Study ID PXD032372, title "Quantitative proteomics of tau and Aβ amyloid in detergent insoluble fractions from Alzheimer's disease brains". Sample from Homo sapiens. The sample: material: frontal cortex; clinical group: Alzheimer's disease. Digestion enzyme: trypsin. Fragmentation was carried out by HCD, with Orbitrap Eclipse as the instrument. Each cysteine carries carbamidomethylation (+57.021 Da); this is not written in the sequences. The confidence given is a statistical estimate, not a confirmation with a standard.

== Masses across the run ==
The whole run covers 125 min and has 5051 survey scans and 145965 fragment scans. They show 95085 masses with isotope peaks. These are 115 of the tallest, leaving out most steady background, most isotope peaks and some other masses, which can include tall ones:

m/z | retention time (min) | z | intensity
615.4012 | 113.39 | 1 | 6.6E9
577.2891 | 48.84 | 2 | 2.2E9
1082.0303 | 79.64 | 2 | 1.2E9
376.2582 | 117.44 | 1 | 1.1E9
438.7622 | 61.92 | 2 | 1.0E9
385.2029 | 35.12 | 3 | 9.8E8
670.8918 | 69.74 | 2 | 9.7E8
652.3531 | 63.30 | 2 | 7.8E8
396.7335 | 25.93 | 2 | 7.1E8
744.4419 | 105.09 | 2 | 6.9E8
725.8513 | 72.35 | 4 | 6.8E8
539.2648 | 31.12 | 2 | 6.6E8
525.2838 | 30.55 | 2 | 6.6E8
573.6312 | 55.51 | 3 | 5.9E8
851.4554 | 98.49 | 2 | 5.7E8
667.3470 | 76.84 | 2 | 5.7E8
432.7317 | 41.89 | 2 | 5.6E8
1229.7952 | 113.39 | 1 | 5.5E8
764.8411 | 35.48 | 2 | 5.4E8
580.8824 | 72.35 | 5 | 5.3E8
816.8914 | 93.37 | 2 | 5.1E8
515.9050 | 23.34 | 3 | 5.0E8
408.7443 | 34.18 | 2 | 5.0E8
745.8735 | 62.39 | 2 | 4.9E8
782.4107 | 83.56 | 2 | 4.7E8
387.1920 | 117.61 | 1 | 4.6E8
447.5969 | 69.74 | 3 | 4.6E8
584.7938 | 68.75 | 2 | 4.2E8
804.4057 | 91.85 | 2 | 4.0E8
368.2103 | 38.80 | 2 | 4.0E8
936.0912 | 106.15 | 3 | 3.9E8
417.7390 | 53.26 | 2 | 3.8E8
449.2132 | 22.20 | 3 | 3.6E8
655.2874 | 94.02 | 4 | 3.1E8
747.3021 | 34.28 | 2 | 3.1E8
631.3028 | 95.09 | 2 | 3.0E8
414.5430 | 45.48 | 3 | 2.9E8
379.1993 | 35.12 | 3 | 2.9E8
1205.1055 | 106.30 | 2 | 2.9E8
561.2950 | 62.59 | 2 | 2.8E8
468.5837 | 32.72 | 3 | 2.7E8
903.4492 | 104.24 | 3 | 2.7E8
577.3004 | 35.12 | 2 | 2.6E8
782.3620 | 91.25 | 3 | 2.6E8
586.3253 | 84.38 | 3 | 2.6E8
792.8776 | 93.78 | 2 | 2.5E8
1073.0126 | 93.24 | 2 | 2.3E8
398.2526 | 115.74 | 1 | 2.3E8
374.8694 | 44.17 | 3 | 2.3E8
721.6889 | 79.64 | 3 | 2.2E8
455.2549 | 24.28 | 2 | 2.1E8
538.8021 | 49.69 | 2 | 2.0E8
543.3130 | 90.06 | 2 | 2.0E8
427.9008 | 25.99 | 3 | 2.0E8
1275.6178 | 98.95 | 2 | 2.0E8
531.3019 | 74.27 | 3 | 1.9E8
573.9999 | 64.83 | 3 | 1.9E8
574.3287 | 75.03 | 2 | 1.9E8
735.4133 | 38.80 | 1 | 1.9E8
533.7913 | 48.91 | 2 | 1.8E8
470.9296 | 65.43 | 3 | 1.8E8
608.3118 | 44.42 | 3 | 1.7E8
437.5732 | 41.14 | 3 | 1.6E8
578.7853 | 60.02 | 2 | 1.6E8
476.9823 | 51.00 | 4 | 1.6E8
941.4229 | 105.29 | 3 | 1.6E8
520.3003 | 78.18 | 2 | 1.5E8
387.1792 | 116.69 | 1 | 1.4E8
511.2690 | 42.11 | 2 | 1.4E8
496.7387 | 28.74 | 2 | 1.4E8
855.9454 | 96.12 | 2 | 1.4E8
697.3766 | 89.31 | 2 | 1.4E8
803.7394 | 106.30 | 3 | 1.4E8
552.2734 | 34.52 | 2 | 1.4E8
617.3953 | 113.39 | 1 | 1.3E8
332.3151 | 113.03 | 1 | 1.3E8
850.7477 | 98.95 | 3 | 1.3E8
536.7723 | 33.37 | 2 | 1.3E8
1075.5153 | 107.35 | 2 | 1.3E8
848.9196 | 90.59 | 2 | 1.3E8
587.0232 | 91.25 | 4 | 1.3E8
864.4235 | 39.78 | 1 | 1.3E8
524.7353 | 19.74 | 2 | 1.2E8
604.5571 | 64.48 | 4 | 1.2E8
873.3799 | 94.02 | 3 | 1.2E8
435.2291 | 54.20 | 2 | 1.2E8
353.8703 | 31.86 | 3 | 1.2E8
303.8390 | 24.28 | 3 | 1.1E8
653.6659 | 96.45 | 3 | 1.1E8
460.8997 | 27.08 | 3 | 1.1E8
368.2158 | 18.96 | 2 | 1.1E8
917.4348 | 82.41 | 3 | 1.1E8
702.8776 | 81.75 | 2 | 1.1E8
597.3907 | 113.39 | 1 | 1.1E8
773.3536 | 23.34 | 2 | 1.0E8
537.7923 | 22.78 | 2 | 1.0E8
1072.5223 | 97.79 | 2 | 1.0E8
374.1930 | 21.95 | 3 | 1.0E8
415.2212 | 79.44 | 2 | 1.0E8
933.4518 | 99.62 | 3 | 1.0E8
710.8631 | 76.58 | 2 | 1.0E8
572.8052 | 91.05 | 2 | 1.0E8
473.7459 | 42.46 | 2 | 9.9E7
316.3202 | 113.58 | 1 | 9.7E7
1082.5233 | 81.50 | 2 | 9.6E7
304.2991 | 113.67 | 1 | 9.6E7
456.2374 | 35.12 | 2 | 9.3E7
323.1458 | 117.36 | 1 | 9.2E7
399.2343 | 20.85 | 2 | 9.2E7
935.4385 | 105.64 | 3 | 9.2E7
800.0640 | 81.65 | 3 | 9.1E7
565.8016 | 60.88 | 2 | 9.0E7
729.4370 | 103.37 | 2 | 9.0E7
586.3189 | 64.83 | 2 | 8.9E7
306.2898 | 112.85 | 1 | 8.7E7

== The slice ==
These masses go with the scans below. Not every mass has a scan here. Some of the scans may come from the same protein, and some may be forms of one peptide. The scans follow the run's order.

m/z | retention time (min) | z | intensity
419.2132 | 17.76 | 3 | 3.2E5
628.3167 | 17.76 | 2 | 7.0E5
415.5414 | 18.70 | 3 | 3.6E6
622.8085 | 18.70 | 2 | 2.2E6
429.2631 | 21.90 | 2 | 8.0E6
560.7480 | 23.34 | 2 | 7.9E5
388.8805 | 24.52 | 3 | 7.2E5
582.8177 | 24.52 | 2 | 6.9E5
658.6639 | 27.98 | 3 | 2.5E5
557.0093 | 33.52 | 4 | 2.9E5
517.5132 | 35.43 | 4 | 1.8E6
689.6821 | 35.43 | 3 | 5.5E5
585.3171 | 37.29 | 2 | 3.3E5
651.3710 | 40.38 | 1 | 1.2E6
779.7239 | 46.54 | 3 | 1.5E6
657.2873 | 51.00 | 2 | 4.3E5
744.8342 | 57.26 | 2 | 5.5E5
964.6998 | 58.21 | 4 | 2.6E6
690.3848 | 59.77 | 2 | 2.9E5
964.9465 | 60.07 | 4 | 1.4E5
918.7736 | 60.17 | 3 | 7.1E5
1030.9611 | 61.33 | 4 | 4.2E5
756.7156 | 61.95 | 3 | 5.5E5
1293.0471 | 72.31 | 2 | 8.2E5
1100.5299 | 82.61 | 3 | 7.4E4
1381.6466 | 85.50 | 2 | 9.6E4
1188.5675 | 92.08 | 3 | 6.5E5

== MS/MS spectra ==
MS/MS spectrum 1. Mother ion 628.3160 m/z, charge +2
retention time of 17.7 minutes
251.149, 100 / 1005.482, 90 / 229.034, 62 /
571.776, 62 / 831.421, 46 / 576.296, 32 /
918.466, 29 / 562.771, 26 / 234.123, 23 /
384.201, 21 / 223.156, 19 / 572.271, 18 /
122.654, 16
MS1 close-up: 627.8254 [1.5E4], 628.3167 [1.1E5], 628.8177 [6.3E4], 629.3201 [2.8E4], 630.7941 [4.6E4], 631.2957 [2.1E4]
Annotation: {"223.156": "a2", "251.149": "b2", "562.771": "y12-H2O++", "571.776": "y12++", "576.296": "y6", "831.421": "y9", "918.466": "y10", "1005.482": "y11"}
Likeliest peptide: LHSSPASPSSASK (90%)

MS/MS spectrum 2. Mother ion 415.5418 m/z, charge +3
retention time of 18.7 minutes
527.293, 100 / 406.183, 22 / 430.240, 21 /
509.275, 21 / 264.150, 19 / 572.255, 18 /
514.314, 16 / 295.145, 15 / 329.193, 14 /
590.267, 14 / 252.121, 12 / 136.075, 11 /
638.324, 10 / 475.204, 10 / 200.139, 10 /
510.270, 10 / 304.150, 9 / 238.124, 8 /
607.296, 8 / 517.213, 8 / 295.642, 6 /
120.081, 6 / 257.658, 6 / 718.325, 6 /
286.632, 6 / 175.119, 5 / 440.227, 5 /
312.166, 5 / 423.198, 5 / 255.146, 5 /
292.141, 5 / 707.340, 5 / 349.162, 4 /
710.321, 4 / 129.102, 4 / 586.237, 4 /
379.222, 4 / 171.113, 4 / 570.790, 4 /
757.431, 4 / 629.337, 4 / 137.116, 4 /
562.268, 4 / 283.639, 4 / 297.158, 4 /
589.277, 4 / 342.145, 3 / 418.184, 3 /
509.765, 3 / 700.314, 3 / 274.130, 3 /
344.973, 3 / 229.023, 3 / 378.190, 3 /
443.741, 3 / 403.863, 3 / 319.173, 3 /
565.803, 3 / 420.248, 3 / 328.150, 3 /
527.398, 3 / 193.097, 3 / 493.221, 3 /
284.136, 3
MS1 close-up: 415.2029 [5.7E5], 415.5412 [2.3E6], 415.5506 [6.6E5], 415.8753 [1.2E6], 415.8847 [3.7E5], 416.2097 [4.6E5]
Annotation: {"175.119": "y1", "252.121": "b6++", "255.146": "y2-NH3", "264.150": "y5++", "274.130": "b3-H2O", "286.632": "b7-H2O++", "292.141": "b3", "312.166": "y3-NH3", "319.173": "y6-H2O++", "329.193": "y3", "349.162": "b4", "378.190": "a5", "406.183": "b5", "430.240": "y4", "510.270": "y5-NH3", "527.293": "y5", "572.255": "b7-H2O", "590.267": "b7", "638.324": "y6-NH3", "700.314": "b8-H2O", "718.325": "b8"}
Likeliest peptide: GPHGGPSQPTGPR (99%)

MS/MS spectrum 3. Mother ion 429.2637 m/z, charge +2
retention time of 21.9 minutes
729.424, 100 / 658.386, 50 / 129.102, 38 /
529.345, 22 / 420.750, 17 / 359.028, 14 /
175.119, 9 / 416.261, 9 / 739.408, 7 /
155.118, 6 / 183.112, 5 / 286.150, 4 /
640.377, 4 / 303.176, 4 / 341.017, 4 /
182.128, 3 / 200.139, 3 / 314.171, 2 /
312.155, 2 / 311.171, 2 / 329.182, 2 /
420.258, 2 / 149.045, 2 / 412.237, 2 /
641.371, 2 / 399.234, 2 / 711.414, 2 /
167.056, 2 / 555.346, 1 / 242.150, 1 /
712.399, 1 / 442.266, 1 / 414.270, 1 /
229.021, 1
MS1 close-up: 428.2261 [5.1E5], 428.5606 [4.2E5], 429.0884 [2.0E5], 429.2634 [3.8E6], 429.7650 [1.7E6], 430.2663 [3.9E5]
Annotation: {"175.119": "y1", "182.128": "b2-H2O", "183.112": "b2-NH3", "200.139": "b2", "242.150": "int(LQ)", "286.150": "y2-NH3", "303.176": "y2", "311.171": "b3-H2O", "312.155": "b3-NH3", "314.171": "int(AEL)", "329.182": "b3", "399.234": "y3-NH3", "414.270": "a4", "416.261": "y3", "420.258": "precursor-H2O++", "420.750": "precursor-NH3++", "442.266": "b4", "529.345": "y4", "555.346": "b5", "640.377": "y5-H2O", "658.386": "y5", "711.414": "y6-H2O", "712.399": "y6-NH3", "729.424": "y6"}
Likeliest peptide: KAELLQR (50%); or KAEIIQR (50%)

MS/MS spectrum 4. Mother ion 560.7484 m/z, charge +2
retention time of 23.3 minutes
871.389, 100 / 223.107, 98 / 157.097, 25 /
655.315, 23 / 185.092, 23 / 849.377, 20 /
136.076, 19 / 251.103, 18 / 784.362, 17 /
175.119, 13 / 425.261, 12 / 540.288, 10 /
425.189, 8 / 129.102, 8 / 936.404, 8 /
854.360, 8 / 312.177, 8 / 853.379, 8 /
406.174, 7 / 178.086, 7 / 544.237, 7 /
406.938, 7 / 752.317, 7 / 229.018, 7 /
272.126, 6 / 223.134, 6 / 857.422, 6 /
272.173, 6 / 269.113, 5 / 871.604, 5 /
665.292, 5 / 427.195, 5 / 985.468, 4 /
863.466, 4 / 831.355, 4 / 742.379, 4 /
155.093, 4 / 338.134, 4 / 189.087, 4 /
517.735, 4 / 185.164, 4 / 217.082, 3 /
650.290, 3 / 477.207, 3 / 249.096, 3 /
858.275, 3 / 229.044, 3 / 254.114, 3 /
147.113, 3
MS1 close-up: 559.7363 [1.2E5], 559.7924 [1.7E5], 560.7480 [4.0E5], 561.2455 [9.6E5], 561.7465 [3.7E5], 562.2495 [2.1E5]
Annotation: {"136.076": "Y immonium", "157.097": "a2", "185.092": "b2", "251.103": "y2-H2O", "254.114": "b3-H2O", "269.113": "y2", "272.126": "b3", "406.174": "y3", "425.189": "y8++", "477.207": "y4", "665.292": "y6", "752.317": "y7", "831.355": "y8-H2O", "849.377": "y8", "936.404": "y9"}
Likeliest peptide: SPSPSSTAHSY (99%)

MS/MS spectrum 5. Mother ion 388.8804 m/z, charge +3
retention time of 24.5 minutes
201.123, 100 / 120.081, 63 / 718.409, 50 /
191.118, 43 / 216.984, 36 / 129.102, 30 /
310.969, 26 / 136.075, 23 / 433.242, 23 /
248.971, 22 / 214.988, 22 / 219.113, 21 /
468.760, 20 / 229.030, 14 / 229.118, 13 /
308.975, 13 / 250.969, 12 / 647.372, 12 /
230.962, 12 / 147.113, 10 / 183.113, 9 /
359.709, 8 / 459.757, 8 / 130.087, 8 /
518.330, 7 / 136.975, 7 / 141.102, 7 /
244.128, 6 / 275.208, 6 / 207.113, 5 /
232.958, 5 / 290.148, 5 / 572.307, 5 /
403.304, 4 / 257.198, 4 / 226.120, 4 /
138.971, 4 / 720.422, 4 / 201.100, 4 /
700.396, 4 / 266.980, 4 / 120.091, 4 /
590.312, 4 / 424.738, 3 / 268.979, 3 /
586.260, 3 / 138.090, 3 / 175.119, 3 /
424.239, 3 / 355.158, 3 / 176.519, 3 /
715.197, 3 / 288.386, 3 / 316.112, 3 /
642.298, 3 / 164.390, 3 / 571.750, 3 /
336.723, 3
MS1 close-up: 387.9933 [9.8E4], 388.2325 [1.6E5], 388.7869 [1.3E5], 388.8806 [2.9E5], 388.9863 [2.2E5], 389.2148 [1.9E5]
Annotation: {"120.081": "F immonium", "129.102": "y1-H2O", "130.087": "y1-NH3", "147.113": "y1", "191.118": "int(AF-CO)", "201.123": "a2", "219.113": "int(AF)", "229.118": "b2", "244.128": "int(DK)", "257.198": "y2-H2O", "275.208": "y2", "290.148": "int(AFA)", "316.112": "int(AED)", "359.709": "y6++", "403.304": "y3", "424.239": "y7-H2O++", "424.738": "y7-H2O++ 13C", "433.242": "y7++", "459.757": "y8-H2O++", "468.760": "y8++", "518.330": "y4", "647.372": "y5", "700.396": "y6-H2O", "718.409": "y6"}
Likeliest peptide: DLAFAEDKKK (99%)

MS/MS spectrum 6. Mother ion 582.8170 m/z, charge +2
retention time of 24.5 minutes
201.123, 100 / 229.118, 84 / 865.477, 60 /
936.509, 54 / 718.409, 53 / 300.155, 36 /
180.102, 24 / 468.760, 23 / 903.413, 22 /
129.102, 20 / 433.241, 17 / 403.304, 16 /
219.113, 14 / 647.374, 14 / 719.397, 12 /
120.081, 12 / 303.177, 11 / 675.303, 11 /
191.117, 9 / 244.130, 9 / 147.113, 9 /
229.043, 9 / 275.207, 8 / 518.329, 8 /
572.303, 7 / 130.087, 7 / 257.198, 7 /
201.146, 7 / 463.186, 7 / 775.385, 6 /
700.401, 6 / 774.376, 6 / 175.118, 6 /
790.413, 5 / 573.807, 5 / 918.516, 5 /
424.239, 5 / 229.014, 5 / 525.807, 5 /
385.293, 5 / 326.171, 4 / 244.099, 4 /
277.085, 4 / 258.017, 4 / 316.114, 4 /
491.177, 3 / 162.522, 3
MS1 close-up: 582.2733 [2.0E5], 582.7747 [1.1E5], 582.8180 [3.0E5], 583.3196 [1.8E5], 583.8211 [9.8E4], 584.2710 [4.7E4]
The same neutral mass as scan 5, at another charge and at about the same time. The peaks in common include that scan's y1, y2, y3, y4, y5, y6, y7++ and y8++.
Annotation: {"120.081": "F immonium", "129.102": "y1-H2O", "130.087": "y1-NH3", "147.113": "y1", "191.117": "int(AF-CO)", "201.123": "a2", "219.113": "int(AF)", "229.118": "b2", "244.130": "int(DK)", "257.198": "y2-H2O", "275.207": "y2", "300.155": "b3", "316.114": "int(AED)", "385.293": "y3-H2O", "403.304": "y3", "424.239": "y7-H2O++", "433.241": "y7++", "468.760": "y8++", "518.329": "y4", "573.807": "precursor-H2O++", "647.374": "y5", "700.401": "y6-H2O", "718.409": "y6", "865.477": "y7", "936.509": "y8"}
Likeliest peptide: DLAFAEDKKK (99%)

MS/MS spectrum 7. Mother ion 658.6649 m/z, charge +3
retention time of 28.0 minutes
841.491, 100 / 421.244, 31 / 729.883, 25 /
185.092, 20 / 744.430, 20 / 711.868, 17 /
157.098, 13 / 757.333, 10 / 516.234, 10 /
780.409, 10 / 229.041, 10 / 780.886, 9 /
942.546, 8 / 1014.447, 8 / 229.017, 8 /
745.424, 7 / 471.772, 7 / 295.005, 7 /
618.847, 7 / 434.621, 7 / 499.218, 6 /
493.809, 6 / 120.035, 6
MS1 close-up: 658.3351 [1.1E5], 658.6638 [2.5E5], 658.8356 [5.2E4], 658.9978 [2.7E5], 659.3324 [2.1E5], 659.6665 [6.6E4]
Annotation: {"157.098": "a2", "185.092": "b2", "421.244": "y8++", "471.772": "y9++", "516.234": "b5", "729.883": "y15++", "744.430": "y7", "757.333": "b8", "780.409": "y16++", "841.491": "y8", "942.546": "y9", "1014.447": "b11-H2O"}
Likeliest peptide: SPTETPSGSSTTPSSGRPLK (90%)

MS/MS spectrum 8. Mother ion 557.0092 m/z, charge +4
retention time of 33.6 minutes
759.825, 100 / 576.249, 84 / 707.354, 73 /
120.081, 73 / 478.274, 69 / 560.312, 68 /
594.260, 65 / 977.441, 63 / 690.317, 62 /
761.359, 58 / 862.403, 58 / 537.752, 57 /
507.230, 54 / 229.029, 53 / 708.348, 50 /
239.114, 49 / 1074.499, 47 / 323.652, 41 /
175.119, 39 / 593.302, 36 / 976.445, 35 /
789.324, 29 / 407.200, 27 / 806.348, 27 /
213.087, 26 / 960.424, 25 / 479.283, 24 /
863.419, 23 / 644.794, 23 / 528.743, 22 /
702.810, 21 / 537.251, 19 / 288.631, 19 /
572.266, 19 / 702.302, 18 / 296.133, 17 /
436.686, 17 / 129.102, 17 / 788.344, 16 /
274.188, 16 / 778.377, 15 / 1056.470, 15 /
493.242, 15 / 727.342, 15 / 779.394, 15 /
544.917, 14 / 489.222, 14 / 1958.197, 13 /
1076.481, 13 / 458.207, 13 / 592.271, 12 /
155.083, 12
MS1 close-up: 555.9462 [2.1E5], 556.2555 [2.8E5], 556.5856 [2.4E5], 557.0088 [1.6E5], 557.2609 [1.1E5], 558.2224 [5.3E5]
Annotation: {"120.081": "F immonium", "175.119": "y1", "407.200": "b6++", "493.242": "b8++", "560.312": "y5", "592.271": "b10-H2O++", "644.794": "b11++", "690.317": "y18+++", "702.302": "b12++", "702.810": "b12++ 13C", "759.825": "b13++", "960.424": "b17-H2O++"}
Likeliest peptide: RREQQDTAESSDDFGSQLR (90%)

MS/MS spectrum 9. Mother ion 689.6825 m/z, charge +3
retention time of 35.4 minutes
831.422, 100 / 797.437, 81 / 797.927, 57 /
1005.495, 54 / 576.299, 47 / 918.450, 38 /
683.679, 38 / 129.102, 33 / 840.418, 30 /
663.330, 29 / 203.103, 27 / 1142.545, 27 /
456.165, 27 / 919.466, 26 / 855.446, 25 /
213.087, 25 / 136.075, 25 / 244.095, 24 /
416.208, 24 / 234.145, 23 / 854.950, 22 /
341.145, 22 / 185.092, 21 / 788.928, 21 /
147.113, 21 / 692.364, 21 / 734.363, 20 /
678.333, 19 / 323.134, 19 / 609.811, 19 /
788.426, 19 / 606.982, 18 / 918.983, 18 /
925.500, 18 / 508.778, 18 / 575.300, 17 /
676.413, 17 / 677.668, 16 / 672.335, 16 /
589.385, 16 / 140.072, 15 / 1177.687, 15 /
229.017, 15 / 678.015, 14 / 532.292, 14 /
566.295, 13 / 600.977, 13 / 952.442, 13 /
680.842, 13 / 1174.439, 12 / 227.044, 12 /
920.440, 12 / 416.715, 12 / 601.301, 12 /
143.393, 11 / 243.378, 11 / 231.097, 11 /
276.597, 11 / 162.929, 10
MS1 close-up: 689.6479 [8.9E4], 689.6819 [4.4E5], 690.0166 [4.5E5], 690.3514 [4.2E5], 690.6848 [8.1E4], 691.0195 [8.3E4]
Compared with scan 1, this peptide measures about 811.41 Da heavier. Shared peaks include that scan's y6, y9, y10 and y11.
Annotation: {"129.102": "y1-H2O", "147.113": "y1", "185.092": "int(SP)", "203.103": "a2", "213.087": "b2-H2O", "231.097": "b2", "234.145": "y2", "244.095": "int(QD)", "341.145": "b3-H2O", "416.208": "y9++", "566.295": "b10-H2O++", "575.300": "b10++", "576.299": "y6", "589.385": "int(PLKLH)", "609.811": "b11-H2O++", "663.330": "y7", "676.413": "int(PLKLHS)", "683.679": "precursor-H2O+++", "692.364": "y14++", "734.363": "y8", "788.426": "y16-H2O++", "788.928": "y16-NH3++", "797.437": "y16++", "831.422": "y9", "854.950": "y17++", "855.446": "y17++ 13C", "918.450": "y10", "918.983": "y18++", "925.500": "b8", "952.442": "b19-NH3++", "1005.495": "y11", "1142.545": "y12"}
Likeliest peptide: ETQDPLKLHSSPASPSSASK (99%)

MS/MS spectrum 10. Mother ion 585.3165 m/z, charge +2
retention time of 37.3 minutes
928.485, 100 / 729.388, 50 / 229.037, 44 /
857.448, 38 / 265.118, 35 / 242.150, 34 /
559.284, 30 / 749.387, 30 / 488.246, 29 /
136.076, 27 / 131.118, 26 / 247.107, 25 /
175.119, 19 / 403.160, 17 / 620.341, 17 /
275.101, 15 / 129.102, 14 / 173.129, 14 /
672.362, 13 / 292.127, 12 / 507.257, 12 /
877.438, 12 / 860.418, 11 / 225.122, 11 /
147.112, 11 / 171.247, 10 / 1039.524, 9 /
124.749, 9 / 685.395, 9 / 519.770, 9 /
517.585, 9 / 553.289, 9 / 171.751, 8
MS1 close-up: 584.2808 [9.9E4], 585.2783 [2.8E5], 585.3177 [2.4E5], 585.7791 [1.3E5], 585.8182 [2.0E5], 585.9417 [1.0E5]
Annotation: {"175.119": "y1", "225.122": "b2-NH3", "242.150": "b2", "488.246": "y4", "519.770": "y10-H2O++", "559.284": "y5", "672.362": "y6", "729.388": "y7", "857.448": "y8", "928.485": "y9", "1039.524": "y10-NH3"}
Likeliest peptide: LQAQGLAPSER (99%)

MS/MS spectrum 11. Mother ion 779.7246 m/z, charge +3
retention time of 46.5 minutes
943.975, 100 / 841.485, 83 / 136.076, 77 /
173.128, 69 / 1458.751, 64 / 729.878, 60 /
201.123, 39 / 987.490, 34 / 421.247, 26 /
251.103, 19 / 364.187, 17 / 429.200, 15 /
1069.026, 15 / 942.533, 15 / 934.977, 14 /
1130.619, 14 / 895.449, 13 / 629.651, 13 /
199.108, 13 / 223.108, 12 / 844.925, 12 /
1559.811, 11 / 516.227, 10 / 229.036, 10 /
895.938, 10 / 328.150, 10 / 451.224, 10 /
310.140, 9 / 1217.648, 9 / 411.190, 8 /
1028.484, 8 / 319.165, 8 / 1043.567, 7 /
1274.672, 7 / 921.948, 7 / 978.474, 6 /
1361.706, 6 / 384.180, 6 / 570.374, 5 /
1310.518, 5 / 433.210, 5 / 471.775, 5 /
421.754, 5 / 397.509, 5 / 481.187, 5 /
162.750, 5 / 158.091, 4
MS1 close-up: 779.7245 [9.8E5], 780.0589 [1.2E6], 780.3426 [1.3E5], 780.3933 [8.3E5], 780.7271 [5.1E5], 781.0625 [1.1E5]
Against scan 7, the neutral mass is about 363.18 Da heavier. Recurring here: that scan's y8, y8++, y9, y9++ and y15++.
Annotation: {"136.076": "Y immonium", "173.128": "a2", "199.108": "int(PT)", "201.123": "b2", "223.108": "int(YS-CO)", "251.103": "int(YS)", "310.140": "int(PTE-H2O)", "328.150": "int(PTE)", "364.187": "b3", "421.247": "y8++", "429.200": "int(PTET)", "433.210": "b4-H2O", "451.224": "b4", "471.775": "y9++", "570.374": "y5", "729.878": "y15++", "841.485": "y8", "844.925": "y17++", "895.449": "y18++", "934.977": "y19-H2O++", "942.533": "y9", "943.975": "y19++", "978.474": "y20-H2O++", "987.490": "y20++", "1043.567": "y10", "1069.026": "y21++", "1130.619": "y11", "1217.648": "y12", "1274.672": "y13", "1361.706": "y14", "1458.751": "y15", "1559.811": "y16"}
Likeliest peptide: SLYSPTETPSGSSTTPSSGRPLK (99%)

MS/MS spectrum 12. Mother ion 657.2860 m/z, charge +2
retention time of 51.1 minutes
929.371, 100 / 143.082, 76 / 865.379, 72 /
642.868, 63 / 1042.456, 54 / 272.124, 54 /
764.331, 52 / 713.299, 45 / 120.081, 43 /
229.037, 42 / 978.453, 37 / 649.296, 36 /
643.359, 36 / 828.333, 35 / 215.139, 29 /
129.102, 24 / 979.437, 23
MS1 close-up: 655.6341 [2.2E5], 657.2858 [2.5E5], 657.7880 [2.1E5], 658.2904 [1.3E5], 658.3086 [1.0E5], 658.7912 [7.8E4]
Annotation: {"120.081": "F immonium", "143.082": "b2", "215.139": "int(LT)", "272.124": "b3", "649.296": "y5-CH4SO", "713.299": "y5", "828.333": "y6", "929.371": "y7", "978.453": "y8-CH4SO", "1042.456": "y8"}
Likeliest peptide: AAELTDEDFM(ox)R (99%)

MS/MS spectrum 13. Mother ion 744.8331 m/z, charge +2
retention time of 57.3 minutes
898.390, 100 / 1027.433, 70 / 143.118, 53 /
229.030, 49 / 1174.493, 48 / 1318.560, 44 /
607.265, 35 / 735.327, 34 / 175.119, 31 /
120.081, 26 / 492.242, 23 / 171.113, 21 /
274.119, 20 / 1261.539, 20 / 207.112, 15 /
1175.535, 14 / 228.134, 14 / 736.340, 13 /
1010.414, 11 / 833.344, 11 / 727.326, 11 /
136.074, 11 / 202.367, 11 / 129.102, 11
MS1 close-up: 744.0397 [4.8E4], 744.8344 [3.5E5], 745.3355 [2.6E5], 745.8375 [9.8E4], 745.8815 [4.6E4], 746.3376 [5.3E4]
Annotation: {"120.081": "F immonium", "136.074": "Y immonium", "143.118": "a2", "171.113": "b2", "175.119": "y1", "228.134": "b3", "492.242": "y4", "607.265": "y5", "735.327": "y6", "898.390": "y7", "1010.414": "y8-NH3", "1027.433": "y8", "1174.493": "y9", "1261.539": "y10", "1318.560": "y11"}
Likeliest peptide: GLGSFEYQDTTDR (99%)

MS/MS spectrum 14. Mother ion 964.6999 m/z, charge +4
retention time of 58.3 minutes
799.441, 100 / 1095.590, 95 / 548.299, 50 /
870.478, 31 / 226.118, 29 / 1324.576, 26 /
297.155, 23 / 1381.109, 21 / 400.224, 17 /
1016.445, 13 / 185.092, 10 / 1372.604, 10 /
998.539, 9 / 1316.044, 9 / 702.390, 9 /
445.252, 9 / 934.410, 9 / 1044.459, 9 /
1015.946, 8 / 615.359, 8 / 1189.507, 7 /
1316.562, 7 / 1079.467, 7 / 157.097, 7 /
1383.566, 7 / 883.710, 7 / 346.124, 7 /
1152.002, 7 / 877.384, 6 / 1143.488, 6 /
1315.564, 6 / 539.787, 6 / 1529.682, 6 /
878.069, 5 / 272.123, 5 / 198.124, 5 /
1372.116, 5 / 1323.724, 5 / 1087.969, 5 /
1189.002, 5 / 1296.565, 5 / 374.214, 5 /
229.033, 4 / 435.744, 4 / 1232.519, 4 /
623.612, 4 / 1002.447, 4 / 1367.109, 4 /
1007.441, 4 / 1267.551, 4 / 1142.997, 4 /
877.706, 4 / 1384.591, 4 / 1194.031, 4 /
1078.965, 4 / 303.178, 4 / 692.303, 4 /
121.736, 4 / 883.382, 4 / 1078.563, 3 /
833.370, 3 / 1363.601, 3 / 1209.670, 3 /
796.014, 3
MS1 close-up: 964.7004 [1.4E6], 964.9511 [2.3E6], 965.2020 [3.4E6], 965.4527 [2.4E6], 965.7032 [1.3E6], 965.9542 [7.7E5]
Annotation: {"157.097": "a2", "185.092": "b2", "198.124": "int(PQ-CO)", "226.118": "int(PQ)", "272.123": "b3", "297.155": "int(PQA)", "303.178": "y3", "346.124": "int(TED)", "374.214": "y4", "400.224": "y9++", "435.744": "y10++", "445.252": "y5", "539.787": "y12-NH3++", "548.299": "y12++", "615.359": "y7", "692.303": "b14++", "702.390": "y8", "799.441": "y9", "870.478": "y10", "877.384": "b18++", "883.382": "b26+++", "883.710": "b26+++ 13C", "934.410": "b19++", "998.539": "y11", "1007.441": "b20-NH3++", "1015.946": "b20++", "1016.445": "b20++ 13C", "1044.459": "b21++", "1078.563": "y12-NH3", "1078.965": "b22-H2O++", "1079.467": "b22-NH3++", "1087.969": "b22++", "1095.590": "y12", "1142.997": "b23-H2O++", "1143.488": "b23-NH3++", "1152.002": "b23++", "1296.565": "b13", "1315.564": "b26-H2O++", "1316.044": "b26-NH3++", "1324.576": "b26++", "1372.116": "b27-H2O++", "1372.604": "b27-NH3++", "1381.109": "b27++"}
Likeliest peptide: SPSPSSTAHSYGHSPTTANYGSQTEDLPQAPSGLAAAGR (99%)

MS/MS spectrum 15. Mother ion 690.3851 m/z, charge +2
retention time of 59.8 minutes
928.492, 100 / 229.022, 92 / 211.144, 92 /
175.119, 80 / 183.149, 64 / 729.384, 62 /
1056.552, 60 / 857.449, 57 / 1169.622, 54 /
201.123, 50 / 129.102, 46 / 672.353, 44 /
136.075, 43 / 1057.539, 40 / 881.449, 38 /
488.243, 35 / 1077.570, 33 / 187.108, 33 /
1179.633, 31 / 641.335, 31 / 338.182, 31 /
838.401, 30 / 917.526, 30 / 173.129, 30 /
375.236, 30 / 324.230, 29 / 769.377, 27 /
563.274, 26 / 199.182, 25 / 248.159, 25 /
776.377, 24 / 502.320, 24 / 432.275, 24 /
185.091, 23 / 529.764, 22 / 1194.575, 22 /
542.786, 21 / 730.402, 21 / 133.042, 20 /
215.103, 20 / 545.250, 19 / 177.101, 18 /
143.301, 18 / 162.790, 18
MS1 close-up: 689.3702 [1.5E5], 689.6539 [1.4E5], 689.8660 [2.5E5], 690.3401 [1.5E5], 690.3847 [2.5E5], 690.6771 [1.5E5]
Compared with scan 10, this peptide measures about 210.14 Da heavier. The peaks in common include scan 10's y1, y4, y7, y8 and y9.
Annotation: {"175.119": "y1", "183.149": "a2", "211.144": "b2", "324.230": "b3", "488.243": "y4", "729.384": "y7", "857.449": "y8", "928.492": "y9", "1056.552": "y10", "1169.622": "y11"}
Likeliest peptide: PLLQAQGLAPSER (99%)

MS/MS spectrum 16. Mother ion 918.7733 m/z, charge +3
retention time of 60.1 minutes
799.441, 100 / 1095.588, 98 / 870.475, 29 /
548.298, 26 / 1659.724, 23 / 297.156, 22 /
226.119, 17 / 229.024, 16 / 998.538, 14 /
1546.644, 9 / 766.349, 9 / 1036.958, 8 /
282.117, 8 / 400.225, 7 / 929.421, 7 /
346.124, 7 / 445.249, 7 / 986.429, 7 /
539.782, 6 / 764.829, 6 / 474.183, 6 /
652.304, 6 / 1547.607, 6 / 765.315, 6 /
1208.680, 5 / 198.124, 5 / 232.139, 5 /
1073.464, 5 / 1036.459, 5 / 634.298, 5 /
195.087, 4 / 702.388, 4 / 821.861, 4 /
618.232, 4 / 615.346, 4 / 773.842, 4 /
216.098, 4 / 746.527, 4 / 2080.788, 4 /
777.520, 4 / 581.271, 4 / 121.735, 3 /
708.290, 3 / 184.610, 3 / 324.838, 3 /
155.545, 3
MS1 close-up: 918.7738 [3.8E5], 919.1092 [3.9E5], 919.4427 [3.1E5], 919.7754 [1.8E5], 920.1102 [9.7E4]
Compared with scan 14, this peptide measures about 1101.47 Da lighter. Shared peaks include that scan's y7, y8, y9, y9++, y10, y11, y12 and y12++. Shifted by that mass: scan 14's b13 to 195.087 (b2 here).
Annotation: {"195.087": "b2", "198.124": "int(PQ-CO)", "216.098": "int(SQ)", "226.119": "int(PQ)", "232.139": "y2", "282.117": "b3", "297.156": "int(PQA)", "346.124": "int(TED)", "400.225": "y9++", "445.249": "y5", "474.183": "int(QTED)", "539.782": "y12-NH3++", "548.298": "y12++", "581.271": "b6", "615.346": "y7", "634.298": "b7-H2O", "652.304": "b7", "702.388": "y8", "764.829": "b15-H2O++", "765.315": "b15-NH3++", "766.349": "b8", "799.441": "y9", "821.861": "b16-NH3++", "870.475": "y10", "929.421": "b9", "986.429": "b10", "998.538": "y11", "1073.464": "b11", "1095.588": "y12", "1208.680": "y13", "1546.644": "b15", "1659.724": "b16"}
Likeliest peptide: GHSPTTANYGSQTEDLPQAPSGLAAAGR (99%)

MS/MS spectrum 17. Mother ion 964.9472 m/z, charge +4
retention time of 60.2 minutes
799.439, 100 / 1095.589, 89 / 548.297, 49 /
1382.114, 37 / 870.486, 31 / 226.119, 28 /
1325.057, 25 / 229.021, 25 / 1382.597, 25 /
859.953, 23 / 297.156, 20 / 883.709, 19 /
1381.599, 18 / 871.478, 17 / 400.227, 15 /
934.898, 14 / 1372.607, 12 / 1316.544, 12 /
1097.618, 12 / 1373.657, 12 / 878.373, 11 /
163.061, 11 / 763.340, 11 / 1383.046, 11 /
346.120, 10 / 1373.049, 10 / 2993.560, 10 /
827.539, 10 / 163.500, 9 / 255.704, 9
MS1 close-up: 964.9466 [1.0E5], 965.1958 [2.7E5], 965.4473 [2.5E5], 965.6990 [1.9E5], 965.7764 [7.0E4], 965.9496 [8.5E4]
Annotation: {"226.119": "int(PQ)", "297.156": "int(PQA)", "400.227": "y9++", "548.297": "y12++", "799.439": "y9", "870.486": "y10", "883.709": "b26+++", "934.898": "b19++", "1095.589": "y12", "1316.544": "b26-NH3++", "1325.057": "b26++", "1372.607": "b27-H2O++", "1381.599": "b27++"}
Likeliest peptide: SPSPSSTAHSYGHSPTTAN(deam)YGSQTEDLPQAPSGLAAAGR (40%)

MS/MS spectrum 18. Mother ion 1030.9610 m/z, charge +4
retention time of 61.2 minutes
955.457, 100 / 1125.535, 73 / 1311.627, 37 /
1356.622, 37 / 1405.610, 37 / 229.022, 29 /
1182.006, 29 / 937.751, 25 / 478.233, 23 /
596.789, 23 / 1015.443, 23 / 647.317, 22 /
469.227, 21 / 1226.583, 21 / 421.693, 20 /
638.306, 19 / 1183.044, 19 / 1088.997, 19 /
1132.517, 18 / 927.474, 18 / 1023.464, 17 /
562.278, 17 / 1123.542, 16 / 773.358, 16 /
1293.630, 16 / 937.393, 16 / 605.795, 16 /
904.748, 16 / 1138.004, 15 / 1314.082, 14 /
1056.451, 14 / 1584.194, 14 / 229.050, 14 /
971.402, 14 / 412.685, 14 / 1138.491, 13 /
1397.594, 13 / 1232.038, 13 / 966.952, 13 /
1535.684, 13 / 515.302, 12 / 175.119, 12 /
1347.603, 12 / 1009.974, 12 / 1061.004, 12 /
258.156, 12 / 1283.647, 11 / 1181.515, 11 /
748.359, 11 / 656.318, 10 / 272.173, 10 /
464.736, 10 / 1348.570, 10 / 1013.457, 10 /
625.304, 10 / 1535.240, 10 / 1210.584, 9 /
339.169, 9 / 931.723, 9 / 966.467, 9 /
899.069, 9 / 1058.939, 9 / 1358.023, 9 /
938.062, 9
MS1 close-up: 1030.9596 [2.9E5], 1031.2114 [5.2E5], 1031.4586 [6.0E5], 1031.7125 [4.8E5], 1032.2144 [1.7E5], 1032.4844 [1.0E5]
Annotation: {"175.119": "y1", "258.156": "y4++", "412.685": "b8-H2O++", "421.693": "b8++", "469.227": "b9-H2O++", "478.233": "b9++", "515.302": "y4", "562.278": "b11++", "596.789": "b12-H2O++", "605.795": "b12++", "647.317": "b13-H2O++", "656.318": "b13++", "748.359": "b15++", "937.393": "y26+++", "955.457": "b9", "966.467": "y18-H3PO4++", "971.402": "y8", "1009.974": "y19-H3PO4++", "1015.443": "y18++", "1058.939": "y19++", "1088.997": "y21-H3PO4++", "1123.542": "b11", "1132.517": "y22-H3PO4++", "1138.004": "y21++", "1181.515": "y22++", "1183.044": "y23-H3PO4++", "1210.584": "b12", "1232.038": "y23++", "1293.630": "b13-H2O", "1311.627": "b13", "1348.570": "y25-NH3++", "1356.622": "y26-H3PO4++", "1405.610": "y26++"}
Likeliest peptide: SRGEHSSTLPASTPSYTSGTSPTSLSSLEEDSDSS(ph)PSRR (50%); or SRGEHSSTLPASTPSYTSGTSPTS(ph)LSSLEEDSDSSPSRR (5%); or SRGEHSSTLPASTPSYTSGTSPTSLSSLEEDS(ph)DSSPSRR (5%); or SRGEHSSTLPASTPSYTSGTSPTSLS(ph)SLEEDSDSSPSRR (5%)

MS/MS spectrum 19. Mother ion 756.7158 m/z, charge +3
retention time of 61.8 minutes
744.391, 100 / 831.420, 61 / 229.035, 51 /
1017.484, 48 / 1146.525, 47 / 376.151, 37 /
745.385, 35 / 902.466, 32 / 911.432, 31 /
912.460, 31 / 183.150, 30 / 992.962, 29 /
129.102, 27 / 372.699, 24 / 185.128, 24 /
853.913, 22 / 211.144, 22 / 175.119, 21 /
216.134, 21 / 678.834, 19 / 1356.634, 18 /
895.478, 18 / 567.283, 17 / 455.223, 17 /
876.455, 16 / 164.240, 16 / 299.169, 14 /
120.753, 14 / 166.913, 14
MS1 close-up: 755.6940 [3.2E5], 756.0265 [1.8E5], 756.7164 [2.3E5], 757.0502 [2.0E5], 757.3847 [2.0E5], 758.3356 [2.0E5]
Annotation: {"175.119": "y1", "183.150": "int(PI-CO)", "211.144": "int(PI)", "216.134": "b2", "299.169": "b3-H2O", "372.699": "y6++", "678.834": "y12++", "744.391": "y6", "831.420": "y7", "902.466": "y8", "1017.484": "y9", "1146.525": "y10"}
Likeliest peptide: SKTPPSNLSPIEDASPTEELR (90%)

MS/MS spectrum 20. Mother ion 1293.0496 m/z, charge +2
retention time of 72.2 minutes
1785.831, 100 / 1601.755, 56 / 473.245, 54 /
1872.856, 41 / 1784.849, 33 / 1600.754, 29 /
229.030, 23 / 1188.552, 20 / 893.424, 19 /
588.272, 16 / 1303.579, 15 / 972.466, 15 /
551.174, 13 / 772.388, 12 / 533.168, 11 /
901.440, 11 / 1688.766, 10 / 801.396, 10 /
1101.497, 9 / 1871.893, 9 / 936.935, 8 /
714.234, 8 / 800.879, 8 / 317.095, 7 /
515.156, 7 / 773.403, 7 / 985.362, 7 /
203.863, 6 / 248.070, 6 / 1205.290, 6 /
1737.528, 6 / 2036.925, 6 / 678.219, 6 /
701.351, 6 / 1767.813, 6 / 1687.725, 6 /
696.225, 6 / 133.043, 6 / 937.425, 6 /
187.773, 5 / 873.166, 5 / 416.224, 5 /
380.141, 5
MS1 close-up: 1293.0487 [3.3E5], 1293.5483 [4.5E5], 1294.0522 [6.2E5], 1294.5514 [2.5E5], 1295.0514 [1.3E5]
Annotation: {"133.043": "C(cam) immonium", "248.070": "int(SC)", "317.095": "b3-H2O", "380.141": "int(SEY)", "416.224": "y4", "473.245": "y5", "533.168": "b5-H2O", "551.174": "b5", "588.272": "y6", "696.225": "b6-H2O", "701.351": "y7", "714.234": "b6", "772.388": "y8", "800.879": "y16++", "901.440": "y9", "972.466": "y10", "985.362": "b9", "1101.497": "y11", "1188.552": "y12", "1303.579": "y13", "1600.754": "y16", "1767.813": "y18-NH3", "1784.849": "y18", "1871.893": "y19"}
Likeliest peptide: SSCSEYSPSPSLDSEAEALDGGPSR (99%)

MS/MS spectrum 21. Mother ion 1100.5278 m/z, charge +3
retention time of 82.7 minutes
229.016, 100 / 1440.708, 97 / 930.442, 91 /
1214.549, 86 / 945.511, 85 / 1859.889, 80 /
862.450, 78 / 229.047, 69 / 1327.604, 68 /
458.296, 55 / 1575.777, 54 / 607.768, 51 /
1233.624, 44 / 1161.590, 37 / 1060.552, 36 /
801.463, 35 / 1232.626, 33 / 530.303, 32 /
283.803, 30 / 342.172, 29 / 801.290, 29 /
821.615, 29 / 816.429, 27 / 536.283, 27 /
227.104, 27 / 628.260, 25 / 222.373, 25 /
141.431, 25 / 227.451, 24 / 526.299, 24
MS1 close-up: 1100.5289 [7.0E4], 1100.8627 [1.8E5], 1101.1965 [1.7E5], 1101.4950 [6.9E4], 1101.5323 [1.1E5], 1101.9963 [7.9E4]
Annotation: {"227.104": "int(PE)", "530.303": "y5", "607.768": "b11++", "801.463": "y8", "930.442": "y20++", "945.511": "y10", "1060.552": "y11", "1161.590": "y12", "1214.549": "b11", "1232.626": "y13", "1233.624": "y13 13C", "1327.604": "b12", "1440.708": "b13", "1859.889": "y20"}
Likeliest peptide: LPHN(deam)ATTGYEELLPEGGSAEATDGSGTLQGGLR (75%)

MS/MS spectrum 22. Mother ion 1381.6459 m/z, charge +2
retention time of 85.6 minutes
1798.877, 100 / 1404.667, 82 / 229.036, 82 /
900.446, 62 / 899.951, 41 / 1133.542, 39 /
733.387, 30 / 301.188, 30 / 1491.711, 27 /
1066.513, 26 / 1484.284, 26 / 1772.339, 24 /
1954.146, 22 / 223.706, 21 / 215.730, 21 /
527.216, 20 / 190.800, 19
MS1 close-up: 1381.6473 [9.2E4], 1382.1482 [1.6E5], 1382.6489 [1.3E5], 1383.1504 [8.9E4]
Annotation: {"301.188": "y3", "733.387": "y7", "899.951": "y18++", "900.446": "y18++ 13C", "1133.542": "y11", "1404.667": "y14", "1491.711": "y15", "1798.877": "y18"}
Likeliest peptide: AYSYFASSSPPLSPSSPSESPTFSPGK (60%)

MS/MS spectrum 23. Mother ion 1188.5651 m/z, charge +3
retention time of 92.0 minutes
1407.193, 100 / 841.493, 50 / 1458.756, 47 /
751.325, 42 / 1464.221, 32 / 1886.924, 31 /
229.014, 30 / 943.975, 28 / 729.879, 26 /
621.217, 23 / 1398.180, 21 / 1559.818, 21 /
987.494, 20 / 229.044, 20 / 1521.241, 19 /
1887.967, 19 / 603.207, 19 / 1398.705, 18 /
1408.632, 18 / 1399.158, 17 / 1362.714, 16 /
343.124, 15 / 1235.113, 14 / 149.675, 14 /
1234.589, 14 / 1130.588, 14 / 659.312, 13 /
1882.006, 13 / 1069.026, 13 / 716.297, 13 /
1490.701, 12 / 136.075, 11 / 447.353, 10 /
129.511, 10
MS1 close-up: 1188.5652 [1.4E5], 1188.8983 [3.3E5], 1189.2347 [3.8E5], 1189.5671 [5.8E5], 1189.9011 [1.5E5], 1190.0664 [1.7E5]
Compared with scan 11, this peptide measures about 1226.52 Da heavier. Recurring here: that scan's y8, y15, y15++, y16, y19++, y20++ and y21++.
Annotation: {"136.075": "Y immonium", "343.124": "b4-H2O", "621.217": "b6-NH3", "729.879": "y15++", "751.325": "b7", "841.493": "y8", "943.975": "y19++", "987.494": "y20++", "1069.026": "y21++", "1234.589": "y24++", "1398.180": "y27-H2O++", "1407.193": "y27++", "1458.756": "y15", "1559.818": "y16", "1886.924": "y19"}
Likeliest peptide: SGSEYNLPTFMSLYSPTETPSGSSTTPSSGRPLK (60%)

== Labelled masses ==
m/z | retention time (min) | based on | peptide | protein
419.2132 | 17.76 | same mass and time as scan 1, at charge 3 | LHSSPASPSSASK | BSN
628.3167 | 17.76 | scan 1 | LHSSPASPSSASK | BSN
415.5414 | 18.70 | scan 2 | GPHGGPSQPTGPR | BSN
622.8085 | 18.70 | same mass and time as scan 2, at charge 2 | GPHGGPSQPTGPR | BSN
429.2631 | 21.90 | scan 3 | KAELLQR (I or L uncertain) | BSN (or a close relative)
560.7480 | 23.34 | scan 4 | SPSPSSTAHSY | BSN
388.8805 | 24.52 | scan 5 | DLAFAEDKKK | BSN
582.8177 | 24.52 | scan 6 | DLAFAEDKKK | BSN
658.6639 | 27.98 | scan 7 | SPTETPSGSSTTPSSGRPLK | BSN
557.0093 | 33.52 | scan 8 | RREQQDTAESSDDFGSQLR | BSN
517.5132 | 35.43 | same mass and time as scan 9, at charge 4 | ETQDPLKLHSSPASPSSASK | BSN
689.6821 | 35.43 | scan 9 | ETQDPLKLHSSPASPSSASK | BSN
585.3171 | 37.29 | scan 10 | LQAQGLAPSER | BSN
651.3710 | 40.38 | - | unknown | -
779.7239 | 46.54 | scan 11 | SLYSPTETPSGSSTTPSSGRPLK | BSN
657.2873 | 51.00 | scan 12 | AAELTDEDFM(ox)R | BSN
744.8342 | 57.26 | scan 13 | GLGSFEYQDTTDR | BSN
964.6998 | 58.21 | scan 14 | SPSPSSTAHSYGHSPTTANYGSQTEDLPQAPSGLAAAGR | BSN
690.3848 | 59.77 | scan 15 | PLLQAQGLAPSER | BSN
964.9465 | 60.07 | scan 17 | SPSPSSTAHSYGHSPTTAN(deam)YGSQTEDLPQAPSGLAAAGR (only a guess) | BSN, if the peptide is right
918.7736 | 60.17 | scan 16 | GHSPTTANYGSQTEDLPQAPSGLAAAGR | BSN
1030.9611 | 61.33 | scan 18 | SRGEHSSTLPASTPSYTSGTSPTSLSSLEEDSDSS(ph)PSRR (only a guess) | BSN, if the peptide is right
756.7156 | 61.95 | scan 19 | SKTPPSNLSPIEDASPTEELR | BSN
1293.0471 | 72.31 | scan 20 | SSCSEYSPSPSLDSEAEALDGGPSR | BSN
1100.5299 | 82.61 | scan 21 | LPHN(deam)ATTGYEELLPEGGSAEATDGSGTLQGGLR (uncertain) | BSN, if the peptide is right
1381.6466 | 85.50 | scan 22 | AYSYFASSSPPLSPSSPSESPTFSPGK (uncertain) | BSN, if the peptide is right
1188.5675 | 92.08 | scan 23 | SGSEYNLPTFMSLYSPTETPSGSSTTPSSGRPLK (uncertain) | BSN, if the peptide is right

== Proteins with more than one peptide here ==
- Scans 1, 2, 3, 4, 5, 6, 7, 8, 9, 10, 11, 12, 13, 14, 15, 16, 19 and 20: 17 peptides of Protein bassoon (BSN, Q9UPA5). These scans cover residues 733-745, 793-811, 834-844, 1090-1110, 1121-1145, 1160-1182, 1194-1200, 1210-1235, 1277-1286, 1349-1368 and 1409-1447 of its 3926 residues. 1 of the peptides could also come from a close relative. Scans 17, 18, 21, 22 and 23 may belong here too.